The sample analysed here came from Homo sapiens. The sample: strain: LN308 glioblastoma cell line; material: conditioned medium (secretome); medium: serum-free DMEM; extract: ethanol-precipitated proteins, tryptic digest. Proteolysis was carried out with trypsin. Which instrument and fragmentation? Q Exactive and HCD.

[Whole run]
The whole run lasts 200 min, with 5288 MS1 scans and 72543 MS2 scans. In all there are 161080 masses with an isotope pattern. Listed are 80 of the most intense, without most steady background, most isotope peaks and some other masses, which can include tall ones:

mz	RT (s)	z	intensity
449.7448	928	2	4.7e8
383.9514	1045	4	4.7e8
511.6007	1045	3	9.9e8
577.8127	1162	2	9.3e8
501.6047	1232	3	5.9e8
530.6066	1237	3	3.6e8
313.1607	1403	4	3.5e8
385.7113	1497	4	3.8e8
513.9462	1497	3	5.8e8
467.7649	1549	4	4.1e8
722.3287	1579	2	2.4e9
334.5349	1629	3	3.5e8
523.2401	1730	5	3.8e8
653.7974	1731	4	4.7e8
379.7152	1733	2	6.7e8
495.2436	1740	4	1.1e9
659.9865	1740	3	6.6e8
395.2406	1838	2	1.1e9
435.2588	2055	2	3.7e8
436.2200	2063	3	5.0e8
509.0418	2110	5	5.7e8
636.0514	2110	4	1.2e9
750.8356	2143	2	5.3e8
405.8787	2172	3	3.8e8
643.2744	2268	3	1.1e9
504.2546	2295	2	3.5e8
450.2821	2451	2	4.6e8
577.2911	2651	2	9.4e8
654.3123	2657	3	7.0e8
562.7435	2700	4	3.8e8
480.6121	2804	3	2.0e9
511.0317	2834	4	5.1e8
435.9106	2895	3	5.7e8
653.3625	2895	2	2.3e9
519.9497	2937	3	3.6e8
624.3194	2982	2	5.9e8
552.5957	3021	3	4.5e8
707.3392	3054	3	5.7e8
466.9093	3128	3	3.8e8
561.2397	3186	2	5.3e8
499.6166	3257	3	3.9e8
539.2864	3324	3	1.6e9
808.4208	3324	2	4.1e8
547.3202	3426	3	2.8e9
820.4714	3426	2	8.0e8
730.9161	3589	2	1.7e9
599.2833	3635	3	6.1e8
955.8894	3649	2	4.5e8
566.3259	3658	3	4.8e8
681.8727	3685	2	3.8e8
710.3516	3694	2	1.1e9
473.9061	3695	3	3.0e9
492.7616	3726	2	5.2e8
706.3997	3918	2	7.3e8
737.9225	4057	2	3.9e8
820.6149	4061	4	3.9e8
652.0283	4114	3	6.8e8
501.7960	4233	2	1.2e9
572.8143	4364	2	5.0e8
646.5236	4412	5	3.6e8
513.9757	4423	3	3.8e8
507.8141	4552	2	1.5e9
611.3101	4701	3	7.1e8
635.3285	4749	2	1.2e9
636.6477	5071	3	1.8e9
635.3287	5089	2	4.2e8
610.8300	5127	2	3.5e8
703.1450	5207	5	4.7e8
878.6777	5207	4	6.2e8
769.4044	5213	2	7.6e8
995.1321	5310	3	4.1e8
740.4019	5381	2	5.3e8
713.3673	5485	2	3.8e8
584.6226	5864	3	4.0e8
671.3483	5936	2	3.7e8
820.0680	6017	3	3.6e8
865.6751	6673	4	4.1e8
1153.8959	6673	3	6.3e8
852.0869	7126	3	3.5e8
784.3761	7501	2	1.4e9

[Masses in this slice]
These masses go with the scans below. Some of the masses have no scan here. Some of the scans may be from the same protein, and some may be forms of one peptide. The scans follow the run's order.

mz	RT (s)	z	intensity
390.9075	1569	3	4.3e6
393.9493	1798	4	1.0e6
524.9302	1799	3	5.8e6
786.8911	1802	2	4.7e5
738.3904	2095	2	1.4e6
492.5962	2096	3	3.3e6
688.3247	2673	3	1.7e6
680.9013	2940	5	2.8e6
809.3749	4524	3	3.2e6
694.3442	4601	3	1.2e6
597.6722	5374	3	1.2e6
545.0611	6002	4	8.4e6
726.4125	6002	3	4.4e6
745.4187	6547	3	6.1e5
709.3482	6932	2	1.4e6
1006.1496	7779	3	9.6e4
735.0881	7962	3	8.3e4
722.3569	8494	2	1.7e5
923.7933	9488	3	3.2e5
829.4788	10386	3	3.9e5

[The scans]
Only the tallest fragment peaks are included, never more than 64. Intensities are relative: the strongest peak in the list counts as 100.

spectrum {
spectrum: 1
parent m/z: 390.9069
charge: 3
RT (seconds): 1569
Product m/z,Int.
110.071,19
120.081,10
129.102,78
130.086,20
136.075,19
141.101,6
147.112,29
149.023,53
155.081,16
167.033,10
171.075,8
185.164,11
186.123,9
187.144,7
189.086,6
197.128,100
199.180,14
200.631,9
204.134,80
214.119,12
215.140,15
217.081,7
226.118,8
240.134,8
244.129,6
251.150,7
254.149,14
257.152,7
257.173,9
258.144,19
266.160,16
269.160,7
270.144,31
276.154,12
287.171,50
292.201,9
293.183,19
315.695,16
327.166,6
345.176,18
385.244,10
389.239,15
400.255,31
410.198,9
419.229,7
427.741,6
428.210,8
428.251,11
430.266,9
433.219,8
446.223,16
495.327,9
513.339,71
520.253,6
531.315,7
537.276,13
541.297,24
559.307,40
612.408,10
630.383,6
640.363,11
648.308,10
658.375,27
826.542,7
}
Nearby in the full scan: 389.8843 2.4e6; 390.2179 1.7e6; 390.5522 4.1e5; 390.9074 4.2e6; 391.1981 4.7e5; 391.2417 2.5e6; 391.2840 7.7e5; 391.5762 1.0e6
Explained peaks: nothing assigned
Peptide: unidentified

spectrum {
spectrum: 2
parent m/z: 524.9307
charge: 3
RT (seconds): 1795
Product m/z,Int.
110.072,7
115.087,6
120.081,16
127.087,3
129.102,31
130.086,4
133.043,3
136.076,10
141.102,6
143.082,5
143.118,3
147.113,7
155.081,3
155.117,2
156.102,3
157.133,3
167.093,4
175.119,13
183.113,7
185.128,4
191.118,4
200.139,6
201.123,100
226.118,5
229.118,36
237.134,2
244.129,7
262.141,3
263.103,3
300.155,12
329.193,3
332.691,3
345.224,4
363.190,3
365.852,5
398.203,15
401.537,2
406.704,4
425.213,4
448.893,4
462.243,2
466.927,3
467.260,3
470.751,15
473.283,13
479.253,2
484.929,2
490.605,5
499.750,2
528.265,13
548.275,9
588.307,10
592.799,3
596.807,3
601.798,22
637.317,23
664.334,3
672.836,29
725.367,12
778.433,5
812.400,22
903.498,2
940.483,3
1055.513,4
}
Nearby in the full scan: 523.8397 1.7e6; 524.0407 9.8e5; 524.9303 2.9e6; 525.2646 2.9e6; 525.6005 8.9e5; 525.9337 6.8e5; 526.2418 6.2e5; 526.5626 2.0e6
Explained peaks:
175.119,y1
345.224,y3
473.283,y4
588.307,y5
725.367,y6
363.190,y6^2
812.400,y7
406.704,y7^2
470.751,y8^2
1055.513,y9
528.265,y9^2
601.798,y10^2
637.317,y11^2
425.213,y11^3
672.836,y12^2
448.893,y12^3
229.118,b2
300.155,b3
592.799,y10-H2O^2
201.123,a2
115.087,internal-AA-CO
143.082,internal-AA
157.133,internal-LA-CO
185.128,internal-LA
244.129,internal-DK
263.103,internal-FD
110.072,Imm-H
120.081,Imm-F
Peptide: DLAAFDKSHDQAVR
Confidence in the match: secure, 99%
Next best: none

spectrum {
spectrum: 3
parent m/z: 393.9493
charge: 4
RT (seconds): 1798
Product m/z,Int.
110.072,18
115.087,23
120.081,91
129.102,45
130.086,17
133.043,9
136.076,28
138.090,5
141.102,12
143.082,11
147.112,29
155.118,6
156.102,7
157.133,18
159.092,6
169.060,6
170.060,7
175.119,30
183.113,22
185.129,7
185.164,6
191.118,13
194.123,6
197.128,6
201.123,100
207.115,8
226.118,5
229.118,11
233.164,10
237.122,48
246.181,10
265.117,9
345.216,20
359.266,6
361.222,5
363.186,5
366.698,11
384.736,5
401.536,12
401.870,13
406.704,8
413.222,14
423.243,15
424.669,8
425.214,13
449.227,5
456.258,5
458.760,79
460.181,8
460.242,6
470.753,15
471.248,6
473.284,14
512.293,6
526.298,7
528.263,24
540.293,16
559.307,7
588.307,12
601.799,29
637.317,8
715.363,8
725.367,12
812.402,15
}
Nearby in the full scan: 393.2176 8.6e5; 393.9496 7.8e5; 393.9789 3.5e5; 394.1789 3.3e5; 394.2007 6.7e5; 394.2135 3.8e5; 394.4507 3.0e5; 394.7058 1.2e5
The same neutral mass as scan 2, in a different charge state and at about the same time. Recurring here: that scan's y6^2, y7, y7^2, y8^2, y9^2, y10^2, y11^2 and y11^3.
Explained peaks:
175.119,y1
473.284,y4
588.307,y5
725.367,y6
363.186,y6^2
812.402,y7
406.704,y7^2
470.753,y8^2
528.263,y9^2
601.799,y10^2
401.536,y10^3
637.317,y11^2
425.214,y11^3
229.118,b2
456.258,y4-NH3
201.123,a2
115.087,internal-AA-CO
143.082,internal-AA
157.133,internal-LA-CO
185.129,internal-LA
110.072,Imm-H
120.081,Imm-F
401.870,y10^3 iso1
Peptide: DLAAFDKSHDQAVR
Confidence in the match: secure, 99%
Next best: none

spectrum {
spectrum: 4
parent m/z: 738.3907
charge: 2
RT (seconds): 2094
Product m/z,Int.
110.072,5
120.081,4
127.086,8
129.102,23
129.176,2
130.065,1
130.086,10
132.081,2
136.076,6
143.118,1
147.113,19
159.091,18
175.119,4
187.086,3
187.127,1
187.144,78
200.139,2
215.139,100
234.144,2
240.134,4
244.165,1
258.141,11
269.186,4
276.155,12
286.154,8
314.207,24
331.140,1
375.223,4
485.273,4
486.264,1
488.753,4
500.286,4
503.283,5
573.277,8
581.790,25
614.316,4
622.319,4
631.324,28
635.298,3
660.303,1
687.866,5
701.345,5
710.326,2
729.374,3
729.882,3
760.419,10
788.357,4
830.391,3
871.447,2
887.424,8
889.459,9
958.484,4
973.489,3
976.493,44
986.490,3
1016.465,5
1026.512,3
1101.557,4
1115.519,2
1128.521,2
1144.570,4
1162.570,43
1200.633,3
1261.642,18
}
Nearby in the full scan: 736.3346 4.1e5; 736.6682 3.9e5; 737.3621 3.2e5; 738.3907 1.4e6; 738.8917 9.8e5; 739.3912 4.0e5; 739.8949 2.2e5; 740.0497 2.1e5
Explained peaks:
147.113,y1
276.155,y2
375.223,y3
503.283,y4
760.419,y6
889.459,y7
976.493,y8
488.753,y8^2
1162.570,y9
581.790,y9^2
1261.642,y10
631.324,y10^2
687.866,y11^2
215.139,b2
314.207,b3
500.286,b4
973.489,b8
1101.557,b9
1200.633,b10
129.102,y1-H2O
130.086,y1-NH3
258.141,y2-H2O
485.273,y4-H2O
614.316,y5-H2O
871.447,y7-H2O
958.484,y8-H2O
1144.570,y9-H2O
573.277,y9-NH3^2
622.319,y10-H2O^2
187.144,a2
729.882,precursor-NH3^2
286.154,internal-VW
159.091,Imm-W
Peptide: TLVWSEKEQVEK
Confidence in the match: secure, 99%
Next best: none

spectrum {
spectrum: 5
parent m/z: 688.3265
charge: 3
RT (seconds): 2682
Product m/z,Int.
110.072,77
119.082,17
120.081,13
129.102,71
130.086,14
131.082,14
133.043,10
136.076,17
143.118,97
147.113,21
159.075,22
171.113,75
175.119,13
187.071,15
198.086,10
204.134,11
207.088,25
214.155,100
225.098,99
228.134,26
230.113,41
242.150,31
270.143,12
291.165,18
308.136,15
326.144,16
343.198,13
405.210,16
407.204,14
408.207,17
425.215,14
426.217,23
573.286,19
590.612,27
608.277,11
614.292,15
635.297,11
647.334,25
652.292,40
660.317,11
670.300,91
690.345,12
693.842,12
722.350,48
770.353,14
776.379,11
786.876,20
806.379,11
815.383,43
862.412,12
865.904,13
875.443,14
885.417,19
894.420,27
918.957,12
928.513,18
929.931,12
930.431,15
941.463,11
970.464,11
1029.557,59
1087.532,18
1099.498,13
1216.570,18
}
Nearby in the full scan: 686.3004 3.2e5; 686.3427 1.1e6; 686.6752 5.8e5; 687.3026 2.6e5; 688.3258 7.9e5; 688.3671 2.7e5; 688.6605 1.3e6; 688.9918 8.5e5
Explained peaks:
147.113,y1
204.134,y2
291.165,y3
405.210,y4
647.334,y6
776.379,y7
875.443,y8
228.134,b2
130.086,y1-NH3
425.215,b5-H2O
129.102,a1
Peptide: (cam)-VAGTGEGGLEEMVEELNSGK
Confidence in the match: outside chance, 15%
Next best: VAGTGEGGLEEM(cam)VEELNSGK (outside chance, 10%)
Too few site-determining ions to place the modification firmly.

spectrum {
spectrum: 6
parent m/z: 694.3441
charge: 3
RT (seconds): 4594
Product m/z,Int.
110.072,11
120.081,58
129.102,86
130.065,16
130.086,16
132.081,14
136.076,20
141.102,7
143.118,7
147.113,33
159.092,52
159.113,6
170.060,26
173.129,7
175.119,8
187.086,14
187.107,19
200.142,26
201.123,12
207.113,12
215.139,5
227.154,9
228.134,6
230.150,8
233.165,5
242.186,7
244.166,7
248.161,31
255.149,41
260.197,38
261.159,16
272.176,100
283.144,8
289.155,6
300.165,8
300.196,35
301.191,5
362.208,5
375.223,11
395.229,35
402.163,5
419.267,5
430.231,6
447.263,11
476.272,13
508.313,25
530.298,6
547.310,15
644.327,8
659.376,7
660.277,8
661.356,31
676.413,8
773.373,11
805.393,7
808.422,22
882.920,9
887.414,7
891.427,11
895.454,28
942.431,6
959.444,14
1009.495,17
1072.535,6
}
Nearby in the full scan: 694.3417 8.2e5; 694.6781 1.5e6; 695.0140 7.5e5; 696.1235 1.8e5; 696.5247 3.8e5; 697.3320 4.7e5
Explained peaks:
147.113,y1
260.197,y2
375.223,y3
476.272,y4
547.310,y5
661.356,y6
808.422,y7
895.454,y8
1009.495,y9
805.393,y14^2
891.427,y16^2
959.444,b8
1072.535,b9
129.102,y1-H2O
130.086,y1-NH3
242.186,y2-H2O
644.327,y6-NH3
882.920,y16-NH3^2
942.431,b8-NH3
272.176,a2
215.139,internal-IT
228.134,internal-LN
402.163,internal-NATD
430.231,internal-TAKE
120.081,Imm-F
159.092,Imm-W
Peptide: WITAKEDDLNSFNATDLK
Confidence in the match: secure, 99%
Next best: none

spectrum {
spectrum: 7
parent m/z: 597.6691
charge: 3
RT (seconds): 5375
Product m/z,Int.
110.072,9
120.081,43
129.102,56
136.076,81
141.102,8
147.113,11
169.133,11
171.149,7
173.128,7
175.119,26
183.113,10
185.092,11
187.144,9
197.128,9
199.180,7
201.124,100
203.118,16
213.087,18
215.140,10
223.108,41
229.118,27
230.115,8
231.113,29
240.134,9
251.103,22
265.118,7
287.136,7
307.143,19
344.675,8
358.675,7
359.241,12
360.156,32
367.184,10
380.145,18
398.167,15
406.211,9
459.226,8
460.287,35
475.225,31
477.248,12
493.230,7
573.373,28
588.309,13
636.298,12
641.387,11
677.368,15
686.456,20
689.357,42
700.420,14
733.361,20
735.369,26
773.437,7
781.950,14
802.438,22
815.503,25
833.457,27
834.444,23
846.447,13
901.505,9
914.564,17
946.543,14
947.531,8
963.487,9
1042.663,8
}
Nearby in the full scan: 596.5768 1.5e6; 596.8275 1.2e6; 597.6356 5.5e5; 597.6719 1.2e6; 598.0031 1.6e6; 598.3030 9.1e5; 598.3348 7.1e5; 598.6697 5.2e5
Explained peaks:
175.119,y1
359.241,y3
460.287,y4
573.373,y5
686.456,y6
815.503,y7
914.564,y8
1042.663,y9
700.420,y12^2
781.950,y13^2
229.118,b2
493.230,b4
641.387,y11-NH3^2
773.437,y13-NH3^2
201.124,a2
136.076,Imm-Y
Peptide: DLYTQQKVEILTALR
Confidence in the match: secure, 99%
Next best: none

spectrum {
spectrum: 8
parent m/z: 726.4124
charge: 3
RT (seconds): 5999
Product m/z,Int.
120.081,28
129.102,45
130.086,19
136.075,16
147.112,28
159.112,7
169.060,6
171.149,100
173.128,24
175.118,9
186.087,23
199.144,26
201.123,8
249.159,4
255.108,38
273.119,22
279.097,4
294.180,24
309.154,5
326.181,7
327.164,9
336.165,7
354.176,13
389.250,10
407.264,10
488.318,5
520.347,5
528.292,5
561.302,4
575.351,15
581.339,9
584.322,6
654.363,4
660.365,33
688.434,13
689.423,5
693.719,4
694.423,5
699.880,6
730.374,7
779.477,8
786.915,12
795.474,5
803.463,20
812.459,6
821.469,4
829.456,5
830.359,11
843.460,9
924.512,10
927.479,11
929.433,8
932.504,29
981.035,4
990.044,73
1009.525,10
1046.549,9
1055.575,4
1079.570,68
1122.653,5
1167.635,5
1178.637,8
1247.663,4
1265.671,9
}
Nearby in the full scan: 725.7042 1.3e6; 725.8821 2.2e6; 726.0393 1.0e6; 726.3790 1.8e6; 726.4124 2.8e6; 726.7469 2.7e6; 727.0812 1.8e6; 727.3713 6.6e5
Explained peaks:
147.112,y1
294.180,y2
407.264,y3
520.347,y4
812.459,y6
927.479,y7
1055.575,y8
528.292,y8^2
699.880,y11^2
990.044,y16^2
660.365,y16^3
199.144,b2
779.477,b7
1122.653,b10
129.102,y1-H2O
130.086,y1-NH3
932.504,y15-H2O^2
981.035,y16-H2O^2
171.149,a2
279.097,internal-DY
581.339,internal-PVRLD
694.423,internal-PVRLDL
120.081,Imm-F
136.075,Imm-Y
Peptide: VVPVRLDLTEKDYEILFK
Confidence in the match: secure, 99%
Next best: none

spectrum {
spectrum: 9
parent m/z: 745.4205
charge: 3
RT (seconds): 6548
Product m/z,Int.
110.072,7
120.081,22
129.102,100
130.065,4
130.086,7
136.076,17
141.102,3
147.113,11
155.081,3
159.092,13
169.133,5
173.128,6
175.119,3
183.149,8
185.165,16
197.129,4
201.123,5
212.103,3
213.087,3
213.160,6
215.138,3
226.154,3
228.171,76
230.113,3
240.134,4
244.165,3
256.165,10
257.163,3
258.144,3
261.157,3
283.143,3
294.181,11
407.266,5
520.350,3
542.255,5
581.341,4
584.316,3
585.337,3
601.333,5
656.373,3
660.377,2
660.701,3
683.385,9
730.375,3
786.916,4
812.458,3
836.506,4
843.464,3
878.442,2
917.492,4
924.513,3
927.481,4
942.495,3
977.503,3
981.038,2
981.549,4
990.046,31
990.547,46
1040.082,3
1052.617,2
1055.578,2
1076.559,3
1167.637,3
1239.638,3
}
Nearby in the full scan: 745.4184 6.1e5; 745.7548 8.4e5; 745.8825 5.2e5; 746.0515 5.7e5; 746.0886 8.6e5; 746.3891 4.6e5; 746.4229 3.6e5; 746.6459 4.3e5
Relative to scan 8, the neutral mass is about 57.02 Da heavier. The peaks in common include scan 8's y1, y2, y3, y4, y6, y7, y8 and y16^2. Moved by the same mass: that scan's b2 to 256.165, b7 to 836.506.
Explained peaks:
147.113,y1
294.181,y2
407.266,y3
520.350,y4
812.458,y6
927.481,y7
1055.578,y8
990.046,y16^2
256.165,b2
836.506,b7
130.086,y1-NH3
981.038,y16-H2O^2
581.341,b10-H2O^2
129.102,a1
228.171,a2
169.133,internal-VP-CO
197.129,internal-VP
215.138,internal-LT
240.134,internal-EK-H2O
258.144,internal-EK
120.081,Imm-F
136.076,Imm-Y
981.549,y16-H2O^2 iso1
990.547,y16^2 iso1
Peptide: (cam)-VVPVRLDLTEKDYEILFK
Confidence in the match: favoured, 70%
Next best: none

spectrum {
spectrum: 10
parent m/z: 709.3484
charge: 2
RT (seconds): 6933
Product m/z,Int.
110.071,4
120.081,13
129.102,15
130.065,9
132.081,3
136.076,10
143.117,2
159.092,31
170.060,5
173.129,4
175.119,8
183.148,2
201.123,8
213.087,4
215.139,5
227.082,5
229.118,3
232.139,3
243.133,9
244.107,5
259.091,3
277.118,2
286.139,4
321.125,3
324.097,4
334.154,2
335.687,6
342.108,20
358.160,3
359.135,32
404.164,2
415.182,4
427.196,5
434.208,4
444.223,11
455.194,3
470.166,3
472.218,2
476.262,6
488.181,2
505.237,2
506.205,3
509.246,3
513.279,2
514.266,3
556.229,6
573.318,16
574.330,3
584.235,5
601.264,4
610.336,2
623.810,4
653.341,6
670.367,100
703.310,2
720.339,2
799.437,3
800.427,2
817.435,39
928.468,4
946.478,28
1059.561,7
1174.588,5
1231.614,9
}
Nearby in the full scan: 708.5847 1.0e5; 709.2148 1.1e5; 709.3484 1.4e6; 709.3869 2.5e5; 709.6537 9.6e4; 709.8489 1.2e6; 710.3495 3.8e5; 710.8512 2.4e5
Explained peaks:
175.119,y1
232.139,y2
476.262,y4
573.318,y5
670.367,y6
335.687,y6^2
817.435,y7
946.478,y8
1059.561,y9
1174.588,y10
1231.614,y11
244.107,b2
359.135,b3
472.218,b4
601.264,b5
653.341,y6-NH3
928.468,y8-H2O
444.223,a4
201.123,internal-DI-CO
215.139,internal-IE-CO
229.118,internal-DI
243.133,internal-IE
277.118,internal-EF
286.139,internal-GDI
358.160,internal-DIE
415.182,internal-GDIE
120.081,Imm-F
159.092,Imm-W
Peptide: WGDIEFPPPFGR
Confidence in the match: secure, 99%
Next best: none

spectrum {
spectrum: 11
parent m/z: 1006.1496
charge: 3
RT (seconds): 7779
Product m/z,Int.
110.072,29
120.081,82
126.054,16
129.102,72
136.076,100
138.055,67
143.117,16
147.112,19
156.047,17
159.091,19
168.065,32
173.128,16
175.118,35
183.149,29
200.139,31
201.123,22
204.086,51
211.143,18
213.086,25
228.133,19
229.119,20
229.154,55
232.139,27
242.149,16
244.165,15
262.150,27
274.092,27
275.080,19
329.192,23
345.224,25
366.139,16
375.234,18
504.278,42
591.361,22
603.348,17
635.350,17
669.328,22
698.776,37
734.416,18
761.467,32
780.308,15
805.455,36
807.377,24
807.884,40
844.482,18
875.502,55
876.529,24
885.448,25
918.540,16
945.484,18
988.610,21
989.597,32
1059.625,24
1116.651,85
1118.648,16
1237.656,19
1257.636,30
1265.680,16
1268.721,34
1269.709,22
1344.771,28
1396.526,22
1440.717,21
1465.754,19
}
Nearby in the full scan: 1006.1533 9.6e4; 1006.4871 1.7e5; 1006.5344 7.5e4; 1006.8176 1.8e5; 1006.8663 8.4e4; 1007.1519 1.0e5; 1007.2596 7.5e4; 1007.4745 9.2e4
Explained peaks:
175.118,y1
232.139,y2
345.224,y3
591.361,y5
761.467,y7
875.502,y8
1059.625,y10
1116.651,y11
1344.771,y13
275.080,b2
1396.526,b12
698.776,b12^2
780.308,b13^2
242.149,internal-IGA
120.081,Imm-F
136.076,Imm-Y
Peptide: NC(cam)GSFTREEADEYIDIGALNGIFVLGR
Confidence in the match: secure, 99%
Next best: none

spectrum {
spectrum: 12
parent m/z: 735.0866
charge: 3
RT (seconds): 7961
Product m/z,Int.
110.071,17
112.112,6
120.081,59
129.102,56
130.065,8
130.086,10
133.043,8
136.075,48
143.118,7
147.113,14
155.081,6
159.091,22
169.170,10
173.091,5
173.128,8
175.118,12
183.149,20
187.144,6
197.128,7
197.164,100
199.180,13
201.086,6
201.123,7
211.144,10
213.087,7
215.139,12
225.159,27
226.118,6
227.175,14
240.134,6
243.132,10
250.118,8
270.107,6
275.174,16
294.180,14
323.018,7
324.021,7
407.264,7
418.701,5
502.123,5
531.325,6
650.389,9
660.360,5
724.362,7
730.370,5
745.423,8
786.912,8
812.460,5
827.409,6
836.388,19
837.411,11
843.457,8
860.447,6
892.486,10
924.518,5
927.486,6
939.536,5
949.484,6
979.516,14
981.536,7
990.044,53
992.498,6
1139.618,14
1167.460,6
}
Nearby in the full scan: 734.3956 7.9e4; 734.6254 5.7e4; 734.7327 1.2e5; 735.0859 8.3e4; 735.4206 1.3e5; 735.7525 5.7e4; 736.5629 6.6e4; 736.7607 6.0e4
Explained peaks:
147.113,y1
294.180,y2
407.264,y3
812.460,y6
927.486,y7
990.044,y16^2
225.159,b2
129.102,y1-H2O
130.086,y1-NH3
981.536,y16-NH3^2
197.164,a2
187.144,internal-LT-CO
197.128,internal-VP
199.180,internal-IL-CO
215.139,internal-LT
227.175,internal-IL
243.132,internal-EI
120.081,Imm-F
136.075,Imm-Y
Peptide: (+26)-VVPVRLDLTEKDYEILFK
Confidence in the match: outside chance, 35%
Next best: none

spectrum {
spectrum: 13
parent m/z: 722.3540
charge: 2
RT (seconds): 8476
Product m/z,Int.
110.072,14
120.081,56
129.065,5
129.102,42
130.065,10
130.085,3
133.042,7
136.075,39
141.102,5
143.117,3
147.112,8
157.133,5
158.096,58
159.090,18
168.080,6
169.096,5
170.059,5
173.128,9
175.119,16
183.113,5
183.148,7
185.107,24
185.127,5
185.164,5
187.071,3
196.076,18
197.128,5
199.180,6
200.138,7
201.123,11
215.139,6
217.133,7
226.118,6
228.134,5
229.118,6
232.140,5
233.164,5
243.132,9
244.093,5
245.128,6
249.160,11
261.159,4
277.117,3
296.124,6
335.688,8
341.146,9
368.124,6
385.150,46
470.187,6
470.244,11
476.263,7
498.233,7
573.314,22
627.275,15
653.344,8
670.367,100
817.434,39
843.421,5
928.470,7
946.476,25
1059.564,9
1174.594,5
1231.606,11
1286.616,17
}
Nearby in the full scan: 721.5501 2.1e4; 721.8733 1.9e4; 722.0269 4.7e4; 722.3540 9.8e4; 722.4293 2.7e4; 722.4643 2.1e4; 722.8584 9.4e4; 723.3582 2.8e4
Compared with scan 10, the neutral mass is about 26.01 Da heavier. Shared peaks include that scan's y5, y6, y6^2, y7, y8, y9, y10 and y11. Shifted by that mass: scan 10's b3 to 385.150, b4 to 498.233, b5 to 627.275.
Explained peaks:
175.119,y1
232.140,y2
476.263,y4
573.314,y5
670.367,y6
335.688,y6^2
817.434,y7
946.476,y8
1059.564,y9
1174.594,y10
1231.606,y11
385.150,b3
498.233,b4
627.275,b5
653.344,y6-NH3
928.470,y8-H2O
185.107,a1
201.123,internal-DI-CO
215.139,internal-IE-CO
217.133,internal-FP-CO
229.118,internal-DI
243.132,internal-IE
245.128,internal-FP
277.117,internal-EF
120.081,Imm-F
159.090,Imm-W
Peptide: (+26)-WGDIEFPPPFGR
Confidence in the match: probable, 90%
Next best: none

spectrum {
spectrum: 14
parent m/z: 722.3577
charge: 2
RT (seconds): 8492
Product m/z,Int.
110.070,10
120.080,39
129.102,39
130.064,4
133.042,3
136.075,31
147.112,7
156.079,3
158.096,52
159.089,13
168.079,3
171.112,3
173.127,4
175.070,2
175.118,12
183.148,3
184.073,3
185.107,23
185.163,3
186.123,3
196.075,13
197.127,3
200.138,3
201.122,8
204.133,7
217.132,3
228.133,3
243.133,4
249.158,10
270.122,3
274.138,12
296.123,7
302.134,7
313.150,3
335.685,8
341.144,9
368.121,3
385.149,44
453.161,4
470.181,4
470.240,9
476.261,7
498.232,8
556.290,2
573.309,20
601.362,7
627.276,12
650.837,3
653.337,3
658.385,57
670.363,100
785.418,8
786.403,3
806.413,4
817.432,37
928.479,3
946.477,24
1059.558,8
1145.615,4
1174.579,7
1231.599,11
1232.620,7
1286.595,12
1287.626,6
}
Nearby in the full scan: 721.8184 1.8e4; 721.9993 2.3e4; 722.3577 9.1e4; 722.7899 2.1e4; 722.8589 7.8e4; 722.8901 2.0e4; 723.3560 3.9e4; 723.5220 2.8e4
Same precursor as scan 13 and at about the same time. The peaks in common include scan 13's y5, y6, y6^2, y7, y8, y9, y10 and y11.
Explained peaks:
175.118,y1
476.261,y4
573.309,y5
670.363,y6
335.685,y6^2
817.432,y7
946.477,y8
1059.558,y9
1174.579,y10
1231.599,y11
270.122,b2
385.149,b3
498.232,b4
627.276,b5
556.290,y5-NH3
653.337,y6-NH3
185.107,a1
470.240,a4
243.133,internal-IE
120.080,Imm-F
159.089,Imm-W
Peptide: (+26)-WGDIEFPPPFGR
Confidence in the match: probable, 90%
Next best: none

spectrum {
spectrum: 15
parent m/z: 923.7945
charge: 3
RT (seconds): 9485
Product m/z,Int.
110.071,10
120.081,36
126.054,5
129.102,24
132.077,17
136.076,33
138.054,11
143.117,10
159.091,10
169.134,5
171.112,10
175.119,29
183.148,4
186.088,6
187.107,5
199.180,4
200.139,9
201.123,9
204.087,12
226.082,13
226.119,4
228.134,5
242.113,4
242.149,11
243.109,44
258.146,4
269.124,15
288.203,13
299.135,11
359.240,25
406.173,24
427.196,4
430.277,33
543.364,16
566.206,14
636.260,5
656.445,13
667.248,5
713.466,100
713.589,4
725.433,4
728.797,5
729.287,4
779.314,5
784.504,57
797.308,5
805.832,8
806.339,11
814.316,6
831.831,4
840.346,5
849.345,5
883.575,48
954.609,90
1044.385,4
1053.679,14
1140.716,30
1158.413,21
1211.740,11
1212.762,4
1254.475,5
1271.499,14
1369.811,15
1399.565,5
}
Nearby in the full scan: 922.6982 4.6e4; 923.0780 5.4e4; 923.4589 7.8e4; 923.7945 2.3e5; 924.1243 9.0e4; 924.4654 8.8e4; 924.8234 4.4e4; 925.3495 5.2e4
Explained peaks: nothing assigned
Peptide: unknown

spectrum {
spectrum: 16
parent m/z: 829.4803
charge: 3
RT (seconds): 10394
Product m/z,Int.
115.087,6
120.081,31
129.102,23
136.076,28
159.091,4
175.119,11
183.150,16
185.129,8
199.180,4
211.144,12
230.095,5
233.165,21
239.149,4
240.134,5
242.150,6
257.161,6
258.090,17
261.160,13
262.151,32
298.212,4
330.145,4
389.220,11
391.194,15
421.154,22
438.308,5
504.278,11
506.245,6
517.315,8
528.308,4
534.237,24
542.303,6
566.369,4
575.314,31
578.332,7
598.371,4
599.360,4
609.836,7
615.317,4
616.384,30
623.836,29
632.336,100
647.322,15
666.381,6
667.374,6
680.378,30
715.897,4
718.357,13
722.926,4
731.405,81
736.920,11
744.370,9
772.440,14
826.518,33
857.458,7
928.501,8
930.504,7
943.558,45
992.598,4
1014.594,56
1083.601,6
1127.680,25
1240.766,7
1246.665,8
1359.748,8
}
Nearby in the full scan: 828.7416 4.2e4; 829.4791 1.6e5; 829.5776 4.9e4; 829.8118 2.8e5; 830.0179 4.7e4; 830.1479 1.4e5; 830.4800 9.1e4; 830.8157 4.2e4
Explained peaks:
175.119,y1
262.151,y2
391.194,y3
504.278,y4
575.314,y5
632.336,y6
731.405,y7
943.558,y9
1014.594,y10
1127.680,y11
1240.766,y12
261.160,b2
389.220,b3
517.315,b4
616.384,b5
826.518,b7
1083.601,b9
542.303,b9^2
1246.665,b10
623.836,b10^2
1359.748,b11
680.378,b11^2
736.920,b12^2
772.440,b13^2
598.371,b5-H2O
599.360,b5-NH3
233.165,a2
183.150,internal-PI-CO
185.129,internal-IA
211.144,internal-PI
230.095,internal-PC(cam)-CO
242.150,internal-IQ
257.161,internal-QK
258.090,internal-PC(cam)
298.212,internal-LIA
421.154,internal-PC(cam)Y
438.308,internal-KVPI
534.237,internal-IPC(cam)Y
647.322,internal-PC(cam)YLI
718.357,internal-PC(cam)YLIA
120.081,Imm-F
136.076,Imm-Y
Peptide: FIQKVPIPC(cam)YLIALVVGALESR
Confidence in the match: secure, 99%
Next best: none

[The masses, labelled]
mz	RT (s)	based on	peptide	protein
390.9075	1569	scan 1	no label	-
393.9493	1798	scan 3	DLAAFDKSHDQAVR	LTA4H
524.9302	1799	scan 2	DLAAFDKSHDQAVR	LTA4H
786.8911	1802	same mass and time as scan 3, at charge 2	DLAAFDKSHDQAVR	LTA4H
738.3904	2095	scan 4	TLVWSEKEQVEK	LTA4H
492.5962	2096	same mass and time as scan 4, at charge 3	TLVWSEKEQVEK	LTA4H
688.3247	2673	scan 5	(cam)-VAGTGEGGLEEMVEELNSGK (only a guess)	DBNL, if the peptide is right
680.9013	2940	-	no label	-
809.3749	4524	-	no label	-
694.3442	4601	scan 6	WITAKEDDLNSFNATDLK	LTA4H
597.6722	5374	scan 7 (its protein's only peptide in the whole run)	DLYTQQKVEILTALR	LZIC (rests on one peptide)
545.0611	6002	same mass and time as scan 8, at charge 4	VVPVRLDLTEKDYEILFK	GGH
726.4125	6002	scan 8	VVPVRLDLTEKDYEILFK	GGH
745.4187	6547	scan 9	(cam)-VVPVRLDLTEKDYEILFK (uncertain)	GGH, if the peptide is right
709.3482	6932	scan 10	WGDIEFPPPFGR	ACLY
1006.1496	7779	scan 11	NC(cam)GSFTREEADEYIDIGALNGIFVLGR	ACLY
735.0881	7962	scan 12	(+26)-VVPVRLDLTEKDYEILFK (only a guess)	GGH, if the peptide is right
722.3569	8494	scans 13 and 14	(+26)-WGDIEFPPPFGR	ACLY
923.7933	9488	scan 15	no label	-
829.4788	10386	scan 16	FIQKVPIPC(cam)YLIALVVGALESR	LTA4H

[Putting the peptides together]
- Scans 2, 3, 4, 6 and 16: 4 peptides of Leukotriene A-4 hydrolase (LTA4H, P09960). These scans cover residues 192-213, 219-230, 476-493 and 574-587 of its 611 residues.
- Scans 10, 11, 13 and 14: 2 peptides of ATP-citrate synthase (ACLY, P53396). These scans cover residues 233-244 and 1039-1065 of its 1101 residues.